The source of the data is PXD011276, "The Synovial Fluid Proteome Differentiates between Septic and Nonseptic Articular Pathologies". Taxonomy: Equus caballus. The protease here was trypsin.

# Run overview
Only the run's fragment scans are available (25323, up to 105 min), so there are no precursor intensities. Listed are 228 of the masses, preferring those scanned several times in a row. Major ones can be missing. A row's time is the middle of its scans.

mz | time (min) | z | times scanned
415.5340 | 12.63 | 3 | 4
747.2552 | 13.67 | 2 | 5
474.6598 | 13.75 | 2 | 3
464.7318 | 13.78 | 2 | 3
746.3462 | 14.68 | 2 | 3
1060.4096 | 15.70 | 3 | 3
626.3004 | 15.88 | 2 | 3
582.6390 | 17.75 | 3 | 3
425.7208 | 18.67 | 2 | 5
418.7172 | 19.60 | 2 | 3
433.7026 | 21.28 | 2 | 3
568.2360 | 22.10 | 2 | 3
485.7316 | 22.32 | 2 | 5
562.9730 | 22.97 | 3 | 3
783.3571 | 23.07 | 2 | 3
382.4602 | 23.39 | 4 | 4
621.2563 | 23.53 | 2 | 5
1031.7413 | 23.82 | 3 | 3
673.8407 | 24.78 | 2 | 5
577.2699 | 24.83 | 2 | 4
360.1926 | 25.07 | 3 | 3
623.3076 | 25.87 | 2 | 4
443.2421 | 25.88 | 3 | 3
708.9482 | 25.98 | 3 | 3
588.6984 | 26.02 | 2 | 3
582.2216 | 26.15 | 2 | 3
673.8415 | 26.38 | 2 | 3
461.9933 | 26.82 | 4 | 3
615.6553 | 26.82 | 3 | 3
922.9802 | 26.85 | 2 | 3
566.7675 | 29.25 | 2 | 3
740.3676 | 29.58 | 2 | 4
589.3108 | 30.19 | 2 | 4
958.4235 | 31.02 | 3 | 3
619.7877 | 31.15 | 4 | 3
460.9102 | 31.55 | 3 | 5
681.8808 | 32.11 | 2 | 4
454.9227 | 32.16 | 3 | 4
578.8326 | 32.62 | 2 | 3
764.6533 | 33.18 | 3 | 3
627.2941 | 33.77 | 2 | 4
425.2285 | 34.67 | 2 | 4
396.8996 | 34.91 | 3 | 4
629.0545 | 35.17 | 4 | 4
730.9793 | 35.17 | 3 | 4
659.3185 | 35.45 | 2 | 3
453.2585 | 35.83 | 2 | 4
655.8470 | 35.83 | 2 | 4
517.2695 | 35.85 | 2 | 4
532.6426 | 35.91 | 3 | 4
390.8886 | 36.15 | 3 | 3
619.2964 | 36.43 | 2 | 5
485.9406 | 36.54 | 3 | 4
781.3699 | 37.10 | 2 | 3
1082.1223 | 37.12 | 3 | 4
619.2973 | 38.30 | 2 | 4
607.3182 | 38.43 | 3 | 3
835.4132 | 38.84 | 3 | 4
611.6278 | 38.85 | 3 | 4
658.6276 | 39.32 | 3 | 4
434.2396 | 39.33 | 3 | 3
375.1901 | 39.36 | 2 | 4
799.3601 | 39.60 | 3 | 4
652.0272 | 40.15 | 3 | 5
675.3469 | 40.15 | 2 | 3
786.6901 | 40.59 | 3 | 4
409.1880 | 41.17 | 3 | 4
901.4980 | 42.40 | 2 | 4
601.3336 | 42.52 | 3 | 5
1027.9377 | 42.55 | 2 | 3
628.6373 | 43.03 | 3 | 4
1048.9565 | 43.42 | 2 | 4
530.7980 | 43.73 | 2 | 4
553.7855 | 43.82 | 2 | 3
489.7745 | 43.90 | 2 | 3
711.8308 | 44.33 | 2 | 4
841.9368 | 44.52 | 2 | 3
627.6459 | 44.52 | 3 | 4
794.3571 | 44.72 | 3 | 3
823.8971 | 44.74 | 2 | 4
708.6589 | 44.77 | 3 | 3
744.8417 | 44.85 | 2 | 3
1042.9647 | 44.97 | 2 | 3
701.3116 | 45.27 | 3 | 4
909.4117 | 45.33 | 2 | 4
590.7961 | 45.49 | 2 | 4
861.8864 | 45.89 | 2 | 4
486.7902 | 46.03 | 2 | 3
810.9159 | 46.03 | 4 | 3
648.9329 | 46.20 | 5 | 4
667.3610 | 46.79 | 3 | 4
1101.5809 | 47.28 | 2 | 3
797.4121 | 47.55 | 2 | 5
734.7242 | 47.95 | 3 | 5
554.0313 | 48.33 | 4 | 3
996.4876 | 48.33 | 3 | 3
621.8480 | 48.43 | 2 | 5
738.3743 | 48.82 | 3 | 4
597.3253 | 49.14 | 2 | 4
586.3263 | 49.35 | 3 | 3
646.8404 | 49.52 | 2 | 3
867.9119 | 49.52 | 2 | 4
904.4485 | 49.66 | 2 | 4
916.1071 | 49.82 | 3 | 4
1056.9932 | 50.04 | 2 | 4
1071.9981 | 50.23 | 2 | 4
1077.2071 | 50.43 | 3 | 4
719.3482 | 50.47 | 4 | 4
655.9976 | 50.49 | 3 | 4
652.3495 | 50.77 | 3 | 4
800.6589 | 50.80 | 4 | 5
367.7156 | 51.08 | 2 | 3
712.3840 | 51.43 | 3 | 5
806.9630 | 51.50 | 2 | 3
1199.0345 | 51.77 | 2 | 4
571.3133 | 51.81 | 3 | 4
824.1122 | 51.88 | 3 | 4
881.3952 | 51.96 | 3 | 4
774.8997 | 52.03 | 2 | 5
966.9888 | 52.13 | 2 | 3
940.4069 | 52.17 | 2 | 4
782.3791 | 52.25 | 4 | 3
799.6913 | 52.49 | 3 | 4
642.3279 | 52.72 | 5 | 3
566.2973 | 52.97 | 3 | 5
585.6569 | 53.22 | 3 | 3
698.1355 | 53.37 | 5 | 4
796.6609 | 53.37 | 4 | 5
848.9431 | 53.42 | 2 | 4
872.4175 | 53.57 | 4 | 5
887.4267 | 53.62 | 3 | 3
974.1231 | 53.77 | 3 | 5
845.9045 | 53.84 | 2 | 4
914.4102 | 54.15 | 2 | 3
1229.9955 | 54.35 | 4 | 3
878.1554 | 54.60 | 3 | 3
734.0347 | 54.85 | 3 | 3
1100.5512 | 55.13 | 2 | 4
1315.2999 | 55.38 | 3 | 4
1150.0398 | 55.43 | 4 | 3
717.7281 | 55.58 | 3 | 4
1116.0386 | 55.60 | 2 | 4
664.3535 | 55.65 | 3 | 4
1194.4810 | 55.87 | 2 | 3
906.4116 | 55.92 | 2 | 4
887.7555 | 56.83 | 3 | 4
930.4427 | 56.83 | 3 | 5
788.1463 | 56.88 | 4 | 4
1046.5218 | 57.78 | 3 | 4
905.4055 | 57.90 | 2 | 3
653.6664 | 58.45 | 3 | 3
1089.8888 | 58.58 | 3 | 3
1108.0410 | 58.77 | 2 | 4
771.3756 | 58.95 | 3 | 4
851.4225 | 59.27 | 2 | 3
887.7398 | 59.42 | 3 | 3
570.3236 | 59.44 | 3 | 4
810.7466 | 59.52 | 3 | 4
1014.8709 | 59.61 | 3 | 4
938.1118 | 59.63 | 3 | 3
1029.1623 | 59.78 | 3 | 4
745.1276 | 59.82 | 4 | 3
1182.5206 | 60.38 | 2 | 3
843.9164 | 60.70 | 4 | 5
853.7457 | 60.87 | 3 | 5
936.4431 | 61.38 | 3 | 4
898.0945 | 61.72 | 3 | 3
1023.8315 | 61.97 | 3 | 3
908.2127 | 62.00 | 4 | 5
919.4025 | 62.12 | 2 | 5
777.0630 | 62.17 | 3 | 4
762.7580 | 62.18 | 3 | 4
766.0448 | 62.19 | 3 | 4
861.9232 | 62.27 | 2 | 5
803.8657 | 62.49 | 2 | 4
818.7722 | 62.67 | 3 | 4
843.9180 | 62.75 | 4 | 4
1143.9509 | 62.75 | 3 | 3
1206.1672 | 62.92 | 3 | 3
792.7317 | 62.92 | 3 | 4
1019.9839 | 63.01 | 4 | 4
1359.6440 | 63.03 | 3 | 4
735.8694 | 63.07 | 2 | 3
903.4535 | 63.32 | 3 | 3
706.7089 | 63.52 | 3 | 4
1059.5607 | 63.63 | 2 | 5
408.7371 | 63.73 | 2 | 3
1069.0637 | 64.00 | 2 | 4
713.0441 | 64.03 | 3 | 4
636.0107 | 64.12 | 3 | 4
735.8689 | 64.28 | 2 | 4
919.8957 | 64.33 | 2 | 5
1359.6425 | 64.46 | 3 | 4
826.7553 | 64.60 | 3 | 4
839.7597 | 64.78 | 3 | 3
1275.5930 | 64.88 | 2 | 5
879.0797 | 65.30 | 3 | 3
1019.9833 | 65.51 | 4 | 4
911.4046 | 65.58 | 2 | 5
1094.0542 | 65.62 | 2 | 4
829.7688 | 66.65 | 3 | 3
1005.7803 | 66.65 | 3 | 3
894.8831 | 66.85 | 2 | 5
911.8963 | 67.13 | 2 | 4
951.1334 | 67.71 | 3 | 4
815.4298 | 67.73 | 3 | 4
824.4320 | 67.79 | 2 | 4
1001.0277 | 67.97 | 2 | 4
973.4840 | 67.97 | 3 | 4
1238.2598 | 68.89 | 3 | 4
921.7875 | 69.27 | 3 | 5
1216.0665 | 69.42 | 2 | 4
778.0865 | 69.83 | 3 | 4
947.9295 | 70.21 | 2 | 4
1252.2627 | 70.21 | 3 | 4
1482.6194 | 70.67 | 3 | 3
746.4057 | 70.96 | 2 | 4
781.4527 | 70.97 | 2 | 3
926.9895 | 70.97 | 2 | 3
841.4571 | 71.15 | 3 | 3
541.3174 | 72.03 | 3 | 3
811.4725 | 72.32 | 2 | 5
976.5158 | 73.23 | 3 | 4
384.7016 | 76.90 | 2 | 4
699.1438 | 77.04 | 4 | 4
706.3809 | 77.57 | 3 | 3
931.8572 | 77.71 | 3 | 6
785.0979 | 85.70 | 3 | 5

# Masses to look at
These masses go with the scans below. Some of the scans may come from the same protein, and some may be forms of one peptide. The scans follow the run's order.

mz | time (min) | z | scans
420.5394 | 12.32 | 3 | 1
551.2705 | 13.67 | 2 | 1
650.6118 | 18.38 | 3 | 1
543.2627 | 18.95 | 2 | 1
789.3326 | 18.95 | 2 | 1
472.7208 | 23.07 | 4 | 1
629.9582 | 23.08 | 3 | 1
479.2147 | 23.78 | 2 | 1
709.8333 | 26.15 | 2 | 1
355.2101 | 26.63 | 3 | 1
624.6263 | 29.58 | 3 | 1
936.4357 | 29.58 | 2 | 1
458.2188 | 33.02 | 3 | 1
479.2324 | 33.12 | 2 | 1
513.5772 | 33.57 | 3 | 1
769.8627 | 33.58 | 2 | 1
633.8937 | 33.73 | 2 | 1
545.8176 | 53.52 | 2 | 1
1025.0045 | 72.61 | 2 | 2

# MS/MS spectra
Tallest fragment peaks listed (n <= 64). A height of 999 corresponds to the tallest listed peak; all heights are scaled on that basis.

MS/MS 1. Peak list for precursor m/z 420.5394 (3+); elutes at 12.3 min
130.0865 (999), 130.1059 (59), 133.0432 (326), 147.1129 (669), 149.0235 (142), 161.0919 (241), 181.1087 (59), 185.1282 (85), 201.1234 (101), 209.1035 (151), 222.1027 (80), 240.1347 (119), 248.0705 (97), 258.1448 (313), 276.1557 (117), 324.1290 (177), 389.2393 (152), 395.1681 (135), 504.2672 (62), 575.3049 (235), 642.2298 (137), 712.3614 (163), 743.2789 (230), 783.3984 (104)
Top hit: KTSC(cam)AHADLEK
Confidence in the match: 0.99
Protein: Complement C5 (C5, A0A9L0RMF3)
Peak labels:
147.11,y1+
276.16,y2+
389.24,y3+
504.27,y4+
575.30,y5+
712.36,y6+
783.40,y7+
130.09,y1-NH3+
258.14,y2-H2O+
181.11,AH-CO internal
209.10,AH internal
248.07,SC(cam) internal
324.13,HAD internal
395.17,AHAD internal
133.04,Imm-C(cam)

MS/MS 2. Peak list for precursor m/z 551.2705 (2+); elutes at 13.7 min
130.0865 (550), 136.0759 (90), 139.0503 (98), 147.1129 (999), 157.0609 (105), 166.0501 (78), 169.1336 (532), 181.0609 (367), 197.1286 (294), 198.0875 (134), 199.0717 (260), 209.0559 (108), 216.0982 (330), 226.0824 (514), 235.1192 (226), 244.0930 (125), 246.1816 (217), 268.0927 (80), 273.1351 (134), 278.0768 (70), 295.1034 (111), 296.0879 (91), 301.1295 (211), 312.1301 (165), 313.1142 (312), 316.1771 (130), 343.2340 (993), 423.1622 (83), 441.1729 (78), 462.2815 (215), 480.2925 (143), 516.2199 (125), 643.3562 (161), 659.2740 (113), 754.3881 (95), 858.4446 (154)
Top hit: ENSQYHPVK
Confidence in the match: 0.99
Protein: Complement C5 (C5, A0A9L0RMF3)
Peak labels:
147.11,y1+
246.18,y2+
343.23,y3+
480.29,y4+
643.36,y5+
858.44,y7+
244.09,b2+
130.09,y1-NH3+
462.28,y4-H2O+
754.39,y6-NH3+
226.08,b2-H2O+
313.11,b3-H2O+
441.17,b4-H2O+
216.10,a2+
169.13,PV-CO internal
197.13,PV internal
235.12,HP internal
273.14,YH-CO internal
301.13,YH internal
516.22,SQYH internal
136.08,Imm-Y

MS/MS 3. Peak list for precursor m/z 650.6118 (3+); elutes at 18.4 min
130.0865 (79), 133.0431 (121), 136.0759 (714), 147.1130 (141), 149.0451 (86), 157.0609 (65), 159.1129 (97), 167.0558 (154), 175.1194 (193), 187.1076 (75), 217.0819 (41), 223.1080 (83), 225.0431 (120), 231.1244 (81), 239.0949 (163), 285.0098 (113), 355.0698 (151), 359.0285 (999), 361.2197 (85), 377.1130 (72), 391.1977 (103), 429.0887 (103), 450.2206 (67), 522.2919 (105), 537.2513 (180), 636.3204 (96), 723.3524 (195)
Top hit: EDKHYGC(cam)SSYSVSSSEK
Confidence in the match: 0.90
Protein: Cathepsin B (CTSB, A0A3Q2LB56)
Peak labels:
147.11,y1+
450.22,y4+
537.25,y5+
636.32,y6+
723.35,y7+
130.09,y1-NH3+
217.08,a2+
133.04,Imm-C(cam)
136.08,Imm-Y

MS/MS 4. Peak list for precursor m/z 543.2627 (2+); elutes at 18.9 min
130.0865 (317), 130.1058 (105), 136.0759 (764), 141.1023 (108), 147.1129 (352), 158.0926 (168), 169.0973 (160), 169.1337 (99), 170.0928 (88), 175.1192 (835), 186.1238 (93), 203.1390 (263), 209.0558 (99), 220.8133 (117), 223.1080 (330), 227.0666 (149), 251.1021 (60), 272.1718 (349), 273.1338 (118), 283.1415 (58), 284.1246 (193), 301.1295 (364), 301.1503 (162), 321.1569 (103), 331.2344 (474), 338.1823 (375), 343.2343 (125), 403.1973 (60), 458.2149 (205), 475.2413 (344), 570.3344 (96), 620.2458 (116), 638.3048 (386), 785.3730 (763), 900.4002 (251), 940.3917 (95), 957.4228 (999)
Top hit: KGDFYHYR
Confidence in the match: 0.99
Protein: Complement C5 (C5, A0A9L0RMF3)
Peak labels:
175.12,y1+
338.18,y2+
475.24,y3+
638.30,y4+
785.37,y5+
900.40,y6+
957.42,y7+
186.12,b2+
301.15,b3+
158.09,y1-NH3+
321.16,y2-NH3+
458.21,y3-NH3+
940.39,y7-NH3+
169.10,b2-NH3+
283.14,b3-H2O+
284.12,b3-NH3+
273.13,YH-CO internal
301.13,YH internal
136.08,Imm-Y

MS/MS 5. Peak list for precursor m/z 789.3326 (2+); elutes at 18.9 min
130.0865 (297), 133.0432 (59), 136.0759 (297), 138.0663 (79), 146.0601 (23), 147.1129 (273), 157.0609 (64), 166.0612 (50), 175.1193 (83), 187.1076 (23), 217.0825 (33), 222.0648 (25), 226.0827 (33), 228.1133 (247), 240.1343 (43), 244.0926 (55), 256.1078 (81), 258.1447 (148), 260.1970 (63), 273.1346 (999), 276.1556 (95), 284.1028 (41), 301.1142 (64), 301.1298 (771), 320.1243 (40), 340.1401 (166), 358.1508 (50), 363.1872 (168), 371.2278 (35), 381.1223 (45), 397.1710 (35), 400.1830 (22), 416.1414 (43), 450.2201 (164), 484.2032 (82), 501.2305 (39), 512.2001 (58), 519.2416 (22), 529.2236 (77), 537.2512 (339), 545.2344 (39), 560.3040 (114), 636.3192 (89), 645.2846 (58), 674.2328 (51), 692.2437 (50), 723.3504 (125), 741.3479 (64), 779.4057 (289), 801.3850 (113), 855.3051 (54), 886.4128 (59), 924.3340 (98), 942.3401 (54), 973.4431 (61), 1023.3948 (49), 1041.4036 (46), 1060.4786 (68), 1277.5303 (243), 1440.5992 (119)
Relative to scan 3, this peptide measures about 372.16 Da lighter. Shared peaks include that scan's y1+, y4+, y5+, y6+ and y7+.
Top hit: HYGC(cam)SSYSVSSSEK
Confidence in the match: 0.99
Protein: Cathepsin B (CTSB, A0A3Q2LB56)
Peak labels:
147.11,y1+
276.16,y2+
363.19,y3+
450.22,y4+
537.25,y5+
636.32,y6+
723.35,y7+
886.41,y8+
973.44,y9+
1060.48,y10+
1277.53,y12+
1440.60,y13+
301.13,b2+
358.15,b3+
692.24,b6+
855.31,b7+
942.34,b8+
1041.40,b9+
130.09,y1-NH3+
258.14,y2-H2O+
519.24,y5-H2O+
340.14,b3-H2O+
674.23,b6-H2O+
924.33,b8-H2O+
1023.39,b9-H2O+
512.20,b9-H2O++
273.13,a2+
187.11,SV internal
217.08,SE internal
381.12,YGC(cam) internal
133.04,Imm-C(cam)
136.08,Imm-Y

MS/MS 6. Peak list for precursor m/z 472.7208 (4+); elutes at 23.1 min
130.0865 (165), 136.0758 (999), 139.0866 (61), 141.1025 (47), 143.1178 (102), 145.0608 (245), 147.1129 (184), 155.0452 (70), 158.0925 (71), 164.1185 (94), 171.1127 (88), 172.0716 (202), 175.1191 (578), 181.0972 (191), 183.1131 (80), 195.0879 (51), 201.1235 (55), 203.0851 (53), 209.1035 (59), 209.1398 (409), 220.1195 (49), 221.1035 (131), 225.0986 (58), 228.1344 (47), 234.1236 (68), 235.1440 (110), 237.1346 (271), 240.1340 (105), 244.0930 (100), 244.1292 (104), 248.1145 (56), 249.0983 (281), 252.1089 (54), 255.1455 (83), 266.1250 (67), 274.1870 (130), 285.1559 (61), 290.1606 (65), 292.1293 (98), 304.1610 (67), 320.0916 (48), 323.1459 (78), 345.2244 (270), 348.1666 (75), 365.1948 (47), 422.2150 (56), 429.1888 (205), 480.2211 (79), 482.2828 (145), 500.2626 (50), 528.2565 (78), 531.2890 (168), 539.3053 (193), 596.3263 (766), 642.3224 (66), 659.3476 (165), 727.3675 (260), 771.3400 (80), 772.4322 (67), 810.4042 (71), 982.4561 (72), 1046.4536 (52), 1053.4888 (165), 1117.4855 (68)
Top hit: SGVYQHVAGDM(ox)MGGHAVR
Confidence in the match: 0.95
Protein: Cathepsin B (CTSB, A0A3Q2LB56)
Peak labels:
175.12,y1+
274.19,y2+
345.22,y3+
482.28,y4+
539.31,y5+
596.33,y6+
727.37,y7+
1046.45,y10+
1117.49,y11+
145.06,b2+
244.13,b3+
158.09,y1-NH3+
810.40,y8-CH4SO+
429.19,y8-NH3++
982.46,y10-CH4SO+
1053.49,y11-CH4SO+
143.12,VA-CO internal
171.11,VA internal
195.09,GH internal
209.10,HA internal
209.14,HV-CO internal
228.13,VAG internal
237.13,HV internal
244.09,AGD internal
252.11,GGH internal
266.13,QH internal
292.13,YQ internal
320.09,GDM(ox) internal
323.15,GGHA internal
365.19,QHV internal
528.26,VYQH internal
136.08,Imm-Y

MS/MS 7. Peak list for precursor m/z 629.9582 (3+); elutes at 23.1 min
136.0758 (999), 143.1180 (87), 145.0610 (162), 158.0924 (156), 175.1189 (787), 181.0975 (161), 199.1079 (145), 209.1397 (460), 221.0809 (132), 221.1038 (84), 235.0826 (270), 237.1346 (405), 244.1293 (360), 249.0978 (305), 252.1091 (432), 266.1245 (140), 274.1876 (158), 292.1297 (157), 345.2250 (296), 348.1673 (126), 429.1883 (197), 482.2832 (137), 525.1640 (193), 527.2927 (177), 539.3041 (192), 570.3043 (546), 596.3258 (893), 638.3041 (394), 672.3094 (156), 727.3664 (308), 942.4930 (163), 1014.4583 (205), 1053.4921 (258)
Same neutral mass as scan 6, at another charge and at about the same time. Recurring here: that scan's b3+, y1+, y2+, y3+, y4+, y5+, y6+ and y7+.
Top hit: SGVYQHVAGDM(ox)MGGHAVR
Confidence in the match: 0.95
Protein: Cathepsin B (CTSB, A0A3Q2LB56)
Peak labels:
175.12,y1+
274.19,y2+
345.23,y3+
482.28,y4+
539.30,y5+
596.33,y6+
727.37,y7+
145.06,b2+
244.13,b3+
672.31,b6+
1014.46,b10+
158.09,y1-NH3+
429.19,y8-NH3++
1053.49,y11-CH4SO+
209.14,HV-CO internal
237.13,HV internal
252.11,GGH internal
266.12,QH internal
292.13,YQ internal
136.08,Imm-Y

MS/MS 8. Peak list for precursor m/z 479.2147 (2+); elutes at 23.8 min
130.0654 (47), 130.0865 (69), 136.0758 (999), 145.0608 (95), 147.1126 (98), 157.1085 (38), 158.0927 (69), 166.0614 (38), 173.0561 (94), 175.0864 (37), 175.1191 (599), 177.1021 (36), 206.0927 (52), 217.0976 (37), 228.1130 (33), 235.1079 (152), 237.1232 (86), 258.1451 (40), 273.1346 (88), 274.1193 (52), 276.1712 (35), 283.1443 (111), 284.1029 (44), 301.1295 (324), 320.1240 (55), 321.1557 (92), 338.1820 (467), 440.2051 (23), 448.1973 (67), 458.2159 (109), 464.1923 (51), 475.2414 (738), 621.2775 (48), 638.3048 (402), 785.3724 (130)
Against scan 4, the neutral mass is about 128.10 Da lighter. Shared peaks include that scan's y1+, y2+, y3+, y4+ and y5+. Moved by the same mass: that scan's b3+ to 173.06 (b2+ here).
Top hit: GDFYHYR
Confidence in the match: 0.99
Protein: Complement C5 (C5, A0A9L0RMF3)
Peak labels:
175.12,y1+
338.18,y2+
475.24,y3+
638.30,y4+
785.37,y5+
173.06,b2+
320.12,b3+
157.11,y1-H2O+
158.09,y1-NH3+
321.16,y2-NH3+
458.22,y3-NH3+
621.28,y4-NH3+
145.06,a2+
273.13,YH-CO internal
301.13,YH internal
448.20,FYH internal
464.19,YHY internal
136.08,Imm-Y

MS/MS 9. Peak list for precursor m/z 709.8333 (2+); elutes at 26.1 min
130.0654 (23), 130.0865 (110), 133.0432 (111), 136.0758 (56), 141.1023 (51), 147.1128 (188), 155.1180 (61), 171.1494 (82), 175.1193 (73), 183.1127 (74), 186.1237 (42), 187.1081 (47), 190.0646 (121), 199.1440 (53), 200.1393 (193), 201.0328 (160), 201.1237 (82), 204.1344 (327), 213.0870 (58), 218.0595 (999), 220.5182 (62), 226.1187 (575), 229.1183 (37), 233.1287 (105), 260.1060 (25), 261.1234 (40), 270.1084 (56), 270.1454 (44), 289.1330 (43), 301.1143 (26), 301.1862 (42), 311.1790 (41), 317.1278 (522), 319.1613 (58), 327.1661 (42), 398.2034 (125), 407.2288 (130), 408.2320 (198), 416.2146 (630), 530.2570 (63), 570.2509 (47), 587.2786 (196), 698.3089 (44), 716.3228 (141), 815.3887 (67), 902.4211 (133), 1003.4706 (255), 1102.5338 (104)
Top hit: GC(cam)VVTSVEGNPDGK
Confidence in the match: 0.99
Protein: Pleckstrin (PLEK, A0A9L0T257)
Peak labels:
147.11,y1+
204.13,y2+
319.16,y3+
416.21,y4+
530.26,y5+
587.28,y6+
716.32,y7+
815.39,y8+
902.42,y9+
1102.53,y11+
218.06,b2+
317.13,b3+
130.09,y1-NH3+
186.12,y2-H2O+
187.11,y2-NH3+
398.20,y4-H2O+
570.25,y6-NH3+
698.31,y7-H2O+
190.06,a2+
289.13,a3+
171.15,VV-CO internal
183.11,VT-H2O internal
199.14,VV internal
201.12,VT internal
213.09,PD internal
229.12,VE internal
260.11,C(cam)V internal
270.11,PDG internal
301.11,EGN internal
133.04,Imm-C(cam)

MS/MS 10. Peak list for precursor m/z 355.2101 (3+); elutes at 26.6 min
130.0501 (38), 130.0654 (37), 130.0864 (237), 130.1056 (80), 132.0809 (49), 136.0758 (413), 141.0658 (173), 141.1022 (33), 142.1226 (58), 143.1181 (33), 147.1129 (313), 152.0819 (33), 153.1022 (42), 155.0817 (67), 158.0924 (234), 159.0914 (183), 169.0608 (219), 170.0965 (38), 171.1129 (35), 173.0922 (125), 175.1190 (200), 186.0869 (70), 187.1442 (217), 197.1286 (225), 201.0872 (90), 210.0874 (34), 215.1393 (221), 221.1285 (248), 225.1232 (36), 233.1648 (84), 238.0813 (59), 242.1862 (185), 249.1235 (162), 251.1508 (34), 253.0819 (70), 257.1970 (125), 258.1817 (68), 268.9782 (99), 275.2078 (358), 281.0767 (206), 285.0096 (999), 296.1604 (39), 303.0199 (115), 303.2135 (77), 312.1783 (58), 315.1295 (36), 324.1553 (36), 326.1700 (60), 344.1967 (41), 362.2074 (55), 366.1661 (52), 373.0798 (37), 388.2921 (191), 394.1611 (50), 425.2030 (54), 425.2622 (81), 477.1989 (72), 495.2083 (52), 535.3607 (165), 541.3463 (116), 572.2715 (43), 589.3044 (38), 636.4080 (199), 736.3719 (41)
Top hit: NAEITFIKK
Confidence in the match: 0.99
Protein: Complement C5 (C5, A0A9L0RMF3)
Peak labels:
147.11,y1+
275.21,y2+
388.29,y3+
535.36,y4+
636.41,y5+
186.09,b2+
315.13,b3+
130.09,y1-NH3+
257.20,y2-H2O+
258.18,y2-NH3+
169.06,b2-NH3+
158.09,a2+
344.20,ITF-H2O internal
362.21,ITF internal

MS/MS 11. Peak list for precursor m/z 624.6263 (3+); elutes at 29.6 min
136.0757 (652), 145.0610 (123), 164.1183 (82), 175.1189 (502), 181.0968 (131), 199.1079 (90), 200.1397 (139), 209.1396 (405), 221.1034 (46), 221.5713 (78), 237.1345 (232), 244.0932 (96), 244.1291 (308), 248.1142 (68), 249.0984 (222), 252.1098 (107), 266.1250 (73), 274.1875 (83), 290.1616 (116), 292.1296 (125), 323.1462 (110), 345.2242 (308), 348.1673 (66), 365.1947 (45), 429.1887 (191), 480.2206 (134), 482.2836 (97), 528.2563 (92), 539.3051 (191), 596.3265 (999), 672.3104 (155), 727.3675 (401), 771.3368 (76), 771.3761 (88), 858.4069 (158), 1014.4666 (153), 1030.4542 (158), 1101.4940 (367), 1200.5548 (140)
Against scan 7, this peptide measures about 16.00 Da lighter. Shared peaks include that scan's b10+, y1+, y2+, y3+, y4+, y5+, y6+ and y7+.
Top hit: SGVYQHVAGDMMGGHAVR
Confidence in the match: 0.99
Protein: Cathepsin B (CTSB, A0A3Q2LB56)
Peak labels:
175.12,y1+
274.19,y2+
345.22,y3+
482.28,y4+
539.31,y5+
596.33,y6+
727.37,y7+
858.41,y8+
1030.45,y10+
1101.49,y11+
1200.55,y12+
145.06,b2+
244.13,b3+
672.31,b6+
771.38,b7+
1014.47,b10+
209.14,HV-CO internal
237.13,HV internal
244.09,AGD internal
252.11,GGH internal
266.13,QH internal
292.13,YQ internal
323.15,GGHA internal
365.19,QHV internal
429.19,YQH internal
528.26,VYQH internal
136.08,Imm-Y

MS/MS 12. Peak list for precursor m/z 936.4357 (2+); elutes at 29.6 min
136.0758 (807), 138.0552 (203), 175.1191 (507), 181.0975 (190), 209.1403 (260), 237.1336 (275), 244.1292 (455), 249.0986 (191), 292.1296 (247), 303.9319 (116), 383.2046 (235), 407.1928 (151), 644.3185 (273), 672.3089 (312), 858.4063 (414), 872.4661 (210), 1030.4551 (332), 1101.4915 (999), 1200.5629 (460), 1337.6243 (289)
The same neutral mass as scan 11, at another charge and at about the same time. Shared peaks include that scan's b3+, b6+, y1+, y8+, y10+, y11+ and y12+.
Top hit: SGVYQHVAGDMMGGHAVR
Confidence in the match: 0.90
Protein: Cathepsin B (CTSB, A0A3Q2LB56)
Peak labels:
175.12,y1+
858.41,y8+
1030.46,y10+
1101.49,y11+
1200.56,y12+
1337.62,y13+
244.13,b3+
407.19,b4+
672.31,b6+
644.32,a6+
209.14,HV-CO internal
237.13,HV internal
292.13,YQ internal
136.08,Imm-Y

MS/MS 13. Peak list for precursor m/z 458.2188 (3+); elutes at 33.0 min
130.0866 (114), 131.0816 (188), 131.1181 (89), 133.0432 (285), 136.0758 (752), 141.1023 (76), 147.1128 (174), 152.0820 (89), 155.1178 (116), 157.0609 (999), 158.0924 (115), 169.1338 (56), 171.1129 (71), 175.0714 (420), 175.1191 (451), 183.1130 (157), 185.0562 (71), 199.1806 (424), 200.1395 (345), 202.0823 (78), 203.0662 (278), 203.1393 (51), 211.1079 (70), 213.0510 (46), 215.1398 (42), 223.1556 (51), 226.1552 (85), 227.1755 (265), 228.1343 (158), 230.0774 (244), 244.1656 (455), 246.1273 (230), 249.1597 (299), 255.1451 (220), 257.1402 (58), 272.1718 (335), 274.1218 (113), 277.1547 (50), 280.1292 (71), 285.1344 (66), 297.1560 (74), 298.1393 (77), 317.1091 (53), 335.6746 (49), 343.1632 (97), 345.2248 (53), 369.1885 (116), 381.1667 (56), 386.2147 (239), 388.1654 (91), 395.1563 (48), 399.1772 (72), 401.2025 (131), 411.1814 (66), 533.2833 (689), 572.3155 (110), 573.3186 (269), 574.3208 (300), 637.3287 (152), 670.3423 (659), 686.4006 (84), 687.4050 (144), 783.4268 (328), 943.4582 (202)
Top hit: SDNLC(cam)LHFNPR
Confidence in the match: 0.99
Protein: Galectin (A0A9L0RP68)
Peak labels:
175.12,y1+
272.17,y2+
386.21,y3+
533.28,y4+
670.34,y5+
335.67,y5++
783.43,y6+
943.46,y7+
203.07,b2+
317.11,b3+
158.09,y1-NH3+
255.15,y2-NH3+
369.19,y3-NH3+
185.06,b2-H2O+
175.07,a2+
343.16,DNL internal
388.17,NLC(cam) internal
399.18,HFN internal
411.18,C(cam)LH internal
133.04,Imm-C(cam)

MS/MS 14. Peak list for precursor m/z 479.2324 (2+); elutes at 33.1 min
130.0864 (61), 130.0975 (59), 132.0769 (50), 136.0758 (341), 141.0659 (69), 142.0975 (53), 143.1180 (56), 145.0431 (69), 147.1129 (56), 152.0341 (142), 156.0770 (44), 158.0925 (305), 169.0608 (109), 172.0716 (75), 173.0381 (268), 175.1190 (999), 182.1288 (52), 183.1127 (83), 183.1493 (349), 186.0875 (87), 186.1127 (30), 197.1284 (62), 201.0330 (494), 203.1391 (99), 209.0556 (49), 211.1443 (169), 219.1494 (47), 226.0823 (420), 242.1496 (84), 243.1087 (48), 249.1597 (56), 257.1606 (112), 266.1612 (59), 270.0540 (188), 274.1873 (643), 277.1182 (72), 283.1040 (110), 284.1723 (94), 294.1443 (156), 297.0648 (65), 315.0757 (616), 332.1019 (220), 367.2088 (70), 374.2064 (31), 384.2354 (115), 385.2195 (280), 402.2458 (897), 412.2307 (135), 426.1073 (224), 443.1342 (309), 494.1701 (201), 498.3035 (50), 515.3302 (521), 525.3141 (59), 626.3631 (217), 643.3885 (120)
Top hit: C(pyrocam)GNQLQVR
Confidence in the match: 0.75
Also possible: none of these 0.25
Protein: Complement C5 (C5, A0A9L0RMF3), if the peptide is right
Peak labels:
175.12,y1+
274.19,y2+
402.25,y3+
515.33,y4+
643.39,y5+
201.03,b2+
315.08,b3+
443.13,b4+
158.09,y1-NH3+
257.16,y2-NH3+
384.24,y3-H2O+
385.22,y3-NH3+
498.30,y4-NH3+
626.36,y5-NH3+
297.06,b3-H2O+
426.11,b4-NH3+
173.04,a2+
172.07,GN internal
242.15,QL internal
243.11,NQ internal

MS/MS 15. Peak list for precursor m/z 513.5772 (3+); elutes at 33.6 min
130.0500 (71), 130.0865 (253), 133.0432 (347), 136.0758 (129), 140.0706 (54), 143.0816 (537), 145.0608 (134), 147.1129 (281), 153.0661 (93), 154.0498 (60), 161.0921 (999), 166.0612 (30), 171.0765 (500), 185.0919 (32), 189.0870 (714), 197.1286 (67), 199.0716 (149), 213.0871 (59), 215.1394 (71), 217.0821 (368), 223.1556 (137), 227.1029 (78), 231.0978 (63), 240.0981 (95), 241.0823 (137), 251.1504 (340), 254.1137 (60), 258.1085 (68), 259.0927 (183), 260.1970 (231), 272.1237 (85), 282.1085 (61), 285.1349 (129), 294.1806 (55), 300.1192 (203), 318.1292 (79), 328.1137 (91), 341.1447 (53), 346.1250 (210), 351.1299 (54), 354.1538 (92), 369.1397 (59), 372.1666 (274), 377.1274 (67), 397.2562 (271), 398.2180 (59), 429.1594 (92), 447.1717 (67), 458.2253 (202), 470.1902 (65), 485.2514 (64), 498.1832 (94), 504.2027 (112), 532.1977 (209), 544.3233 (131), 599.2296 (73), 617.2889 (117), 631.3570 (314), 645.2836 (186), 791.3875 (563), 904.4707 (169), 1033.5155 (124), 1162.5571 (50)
Top hit: TSTSEEIC(cam)SFHLK
Confidence in the match: 0.99
Protein: Complement C5 (C5, A0A9L0RMF3)
Peak labels:
147.11,y1+
260.20,y2+
397.26,y3+
544.32,y4+
631.36,y5+
791.39,y6+
904.47,y7+
1033.52,y8+
1162.56,y9+
189.09,b2+
130.09,y1-NH3+
171.08,b2-H2O+
272.12,b3-H2O+
161.09,a2+
199.07,SE-H2O internal
217.08,SE internal
223.16,HL-CO internal
231.10,EE-CO internal
241.08,EE-H2O internal
251.15,HL internal
259.09,EE internal
285.13,FH internal
300.12,TSE-H2O internal
318.13,TSE internal
328.11,SEE-H2O internal
346.13,SEE internal
354.15,SFH-H2O internal
372.17,SFH internal
398.22,FHL internal
447.17,TSEE internal
485.25,SFHL internal
532.20,C(cam)SFH internal
133.04,Imm-C(cam)

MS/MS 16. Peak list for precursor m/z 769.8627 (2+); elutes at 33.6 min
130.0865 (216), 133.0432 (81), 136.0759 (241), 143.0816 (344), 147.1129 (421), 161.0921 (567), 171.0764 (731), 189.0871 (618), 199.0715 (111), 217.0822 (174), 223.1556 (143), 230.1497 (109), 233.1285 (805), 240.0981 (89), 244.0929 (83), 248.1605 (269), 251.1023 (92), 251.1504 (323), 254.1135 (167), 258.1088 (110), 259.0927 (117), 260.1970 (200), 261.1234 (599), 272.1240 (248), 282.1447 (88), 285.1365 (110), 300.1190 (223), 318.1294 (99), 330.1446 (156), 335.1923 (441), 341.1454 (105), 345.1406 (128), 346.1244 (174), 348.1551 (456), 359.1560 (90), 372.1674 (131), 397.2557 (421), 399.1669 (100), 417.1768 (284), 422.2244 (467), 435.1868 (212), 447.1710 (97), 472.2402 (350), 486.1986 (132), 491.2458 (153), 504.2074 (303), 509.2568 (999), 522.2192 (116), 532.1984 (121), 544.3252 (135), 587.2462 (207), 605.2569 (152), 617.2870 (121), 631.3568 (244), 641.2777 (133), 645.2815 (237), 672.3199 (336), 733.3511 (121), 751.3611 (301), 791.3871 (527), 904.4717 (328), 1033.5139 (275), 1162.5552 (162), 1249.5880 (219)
Same neutral mass as scan 15, at another charge and at about the same time. Shared peaks include scan 15's y2+, y3+, y4+, y5+, y6+, y7+, y8+ and y9+.
Top hit: TSTSEEIC(cam)SFHLK
Confidence in the match: 0.99
Protein: Complement C5 (C5, A0A9L0RMF3)
Peak labels:
147.11,y1+
260.20,y2+
397.26,y3+
544.33,y4+
631.36,y5+
791.39,y6+
904.47,y7+
1033.51,y8+
1162.56,y9+
1249.59,y10+
189.09,b2+
130.09,y1-NH3+
171.08,b2-H2O+
272.12,b3-H2O+
359.16,b4-H2O+
161.09,a2+
300.12,TSE-H2O internal
318.13,TSE internal
346.12,SEE internal
372.17,SFH internal
447.17,TSEE internal
532.20,C(cam)SFH internal
133.04,Imm-C(cam)

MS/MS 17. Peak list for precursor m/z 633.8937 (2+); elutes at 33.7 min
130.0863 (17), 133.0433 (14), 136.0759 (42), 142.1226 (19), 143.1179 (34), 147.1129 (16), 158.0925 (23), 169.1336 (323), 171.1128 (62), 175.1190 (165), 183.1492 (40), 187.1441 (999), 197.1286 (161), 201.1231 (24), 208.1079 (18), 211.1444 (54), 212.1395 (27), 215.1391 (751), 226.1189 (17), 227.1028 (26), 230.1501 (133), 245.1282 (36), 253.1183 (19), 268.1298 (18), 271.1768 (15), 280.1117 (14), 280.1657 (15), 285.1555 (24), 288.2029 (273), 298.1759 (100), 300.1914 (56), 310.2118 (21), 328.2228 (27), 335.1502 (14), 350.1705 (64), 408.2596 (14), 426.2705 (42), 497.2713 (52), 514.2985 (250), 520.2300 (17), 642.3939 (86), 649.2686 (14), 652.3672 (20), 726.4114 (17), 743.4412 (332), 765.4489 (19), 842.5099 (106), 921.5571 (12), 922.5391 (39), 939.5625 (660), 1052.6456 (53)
Top hit: TLLPVTKPEIR
Confidence in the match: 0.99
Protein: Complement C5 (C5, A0A9L0RMF3)
Peak labels:
175.12,y1+
288.20,y2+
514.30,y4+
642.39,y5+
743.44,y6+
842.51,y7+
939.56,y8+
1052.65,y9+
215.14,b2+
328.22,b3+
158.09,y1-NH3+
271.18,y2-NH3+
497.27,y4-NH3+
726.41,y6-NH3+
921.56,y8-H2O+
922.54,y8-NH3+
197.13,b2-H2O+
310.21,b3-H2O+
187.14,a2+
183.15,LP-CO internal
201.12,VT internal
211.14,LP internal
212.14,TK-H2O internal
227.10,PE internal
230.15,TK internal
280.17,PVT-H2O internal
298.18,PVT internal
426.27,PVTK internal
652.37,PVTKPE internal

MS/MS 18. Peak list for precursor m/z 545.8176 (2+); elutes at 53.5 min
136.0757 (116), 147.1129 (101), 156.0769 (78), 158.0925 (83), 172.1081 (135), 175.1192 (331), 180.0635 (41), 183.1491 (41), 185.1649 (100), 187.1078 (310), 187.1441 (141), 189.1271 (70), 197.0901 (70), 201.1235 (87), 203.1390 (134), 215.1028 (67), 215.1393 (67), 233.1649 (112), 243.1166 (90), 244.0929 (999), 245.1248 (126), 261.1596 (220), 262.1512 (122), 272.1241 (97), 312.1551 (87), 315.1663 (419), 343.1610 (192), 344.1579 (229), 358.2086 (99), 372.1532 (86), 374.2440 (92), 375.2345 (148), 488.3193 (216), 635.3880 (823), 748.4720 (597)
Top hit: AGDVIFLLSR
Confidence in the match: 0.99
Protein: Neutrophil cytosol factor 4 (NCF4, A0A3Q2HP23)
Peak labels:
175.12,y1+
262.15,y2+
375.23,y3+
488.32,y4+
635.39,y5+
748.47,y6+
244.09,b3+
343.16,b4+
158.09,y1-NH3+
245.12,y2-NH3+
358.21,y3-NH3+
315.17,a4+
187.11,DV-CO internal
201.12,LS internal
215.10,DV internal
233.16,IF-CO internal
261.16,IF internal
272.12,GDV internal
374.24,IFL internal

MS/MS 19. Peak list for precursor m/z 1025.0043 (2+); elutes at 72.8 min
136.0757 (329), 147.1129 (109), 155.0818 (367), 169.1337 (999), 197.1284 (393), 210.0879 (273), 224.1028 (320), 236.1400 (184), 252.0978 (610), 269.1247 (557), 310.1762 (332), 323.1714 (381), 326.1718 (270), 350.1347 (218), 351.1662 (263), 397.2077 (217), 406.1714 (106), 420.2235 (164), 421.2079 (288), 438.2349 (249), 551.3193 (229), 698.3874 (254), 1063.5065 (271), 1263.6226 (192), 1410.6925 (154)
Top hit: NGPVEAAFTVYSDFLQYK
Confidence in the match: 0.99
Protein: Cathepsin B (CTSB, A0A3Q2LB56)
Peak labels:
147.11,y1+
310.18,y2+
438.23,y3+
551.32,y4+
698.39,y5+
1063.51,y8+
1263.62,y10+
1410.69,y11+
269.12,b3+
420.22,y3-H2O+
421.21,y3-NH3+
252.10,b3-NH3+
351.17,b4-NH3+
155.08,GP internal
169.13,PV-CO internal
197.13,PV internal
326.17,PVE internal
350.13,SDF internal
397.21,PVEA internal
136.08,Imm-Y

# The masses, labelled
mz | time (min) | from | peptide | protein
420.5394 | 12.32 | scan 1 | KTSC(cam)AHADLEK | Complement C5 (A0A9L0RMF3)
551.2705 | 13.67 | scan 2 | ENSQYHPVK | Complement C5 (A0A9L0RMF3)
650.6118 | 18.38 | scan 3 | EDKHYGC(cam)SSYSVSSSEK | CTSB
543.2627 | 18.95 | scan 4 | KGDFYHYR | Complement C5 (A0A9L0RMF3)
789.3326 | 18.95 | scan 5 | HYGC(cam)SSYSVSSSEK | CTSB
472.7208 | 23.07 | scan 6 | SGVYQHVAGDM(ox)MGGHAVR | CTSB
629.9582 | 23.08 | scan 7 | SGVYQHVAGDM(ox)MGGHAVR | CTSB
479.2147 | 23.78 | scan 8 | GDFYHYR | Complement C5 (A0A9L0RMF3)
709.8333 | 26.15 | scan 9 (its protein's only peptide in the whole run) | GC(cam)VVTSVEGNPDGK | PLEK (rests on one peptide)
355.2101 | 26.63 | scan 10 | NAEITFIKK | Complement C5 (A0A9L0RMF3)
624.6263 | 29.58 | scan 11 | SGVYQHVAGDMMGGHAVR | CTSB
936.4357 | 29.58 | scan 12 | SGVYQHVAGDMMGGHAVR | CTSB
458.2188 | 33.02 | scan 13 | SDNLC(cam)LHFNPR | Galectin (A0A9L0RP68)
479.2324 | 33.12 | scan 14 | C(pyrocam)GNQLQVR (uncertain) | Complement C5 (A0A9L0RMF3), if the peptide is right
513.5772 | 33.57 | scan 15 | TSTSEEIC(cam)SFHLK | Complement C5 (A0A9L0RMF3)
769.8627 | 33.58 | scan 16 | TSTSEEIC(cam)SFHLK | Complement C5 (A0A9L0RMF3)
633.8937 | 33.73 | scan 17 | TLLPVTKPEIR | Complement C5 (A0A9L0RMF3)
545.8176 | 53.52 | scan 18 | AGDVIFLLSR | NCF4
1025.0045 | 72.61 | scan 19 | NGPVEAAFTVYSDFLQYK | CTSB

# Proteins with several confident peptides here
- Scans 1, 2, 4, 8, 10, 15, 16 and 17: 7 peptides of Complement C5 (C5, A0A9L0RMF3). These scans cover residues 756-766, 1120-1128, 1320-1327, 1368-1380 and 1595-1613 of its 1679 residues. Scan 14 may belong here too.
- Scans 3, 5, 6, 7, 11, 12 and 19: 4 peptides of Cathepsin B (CTSB, A0A3Q2LB56). These scans cover residues 266-282 and 291-326 of its 384 residues.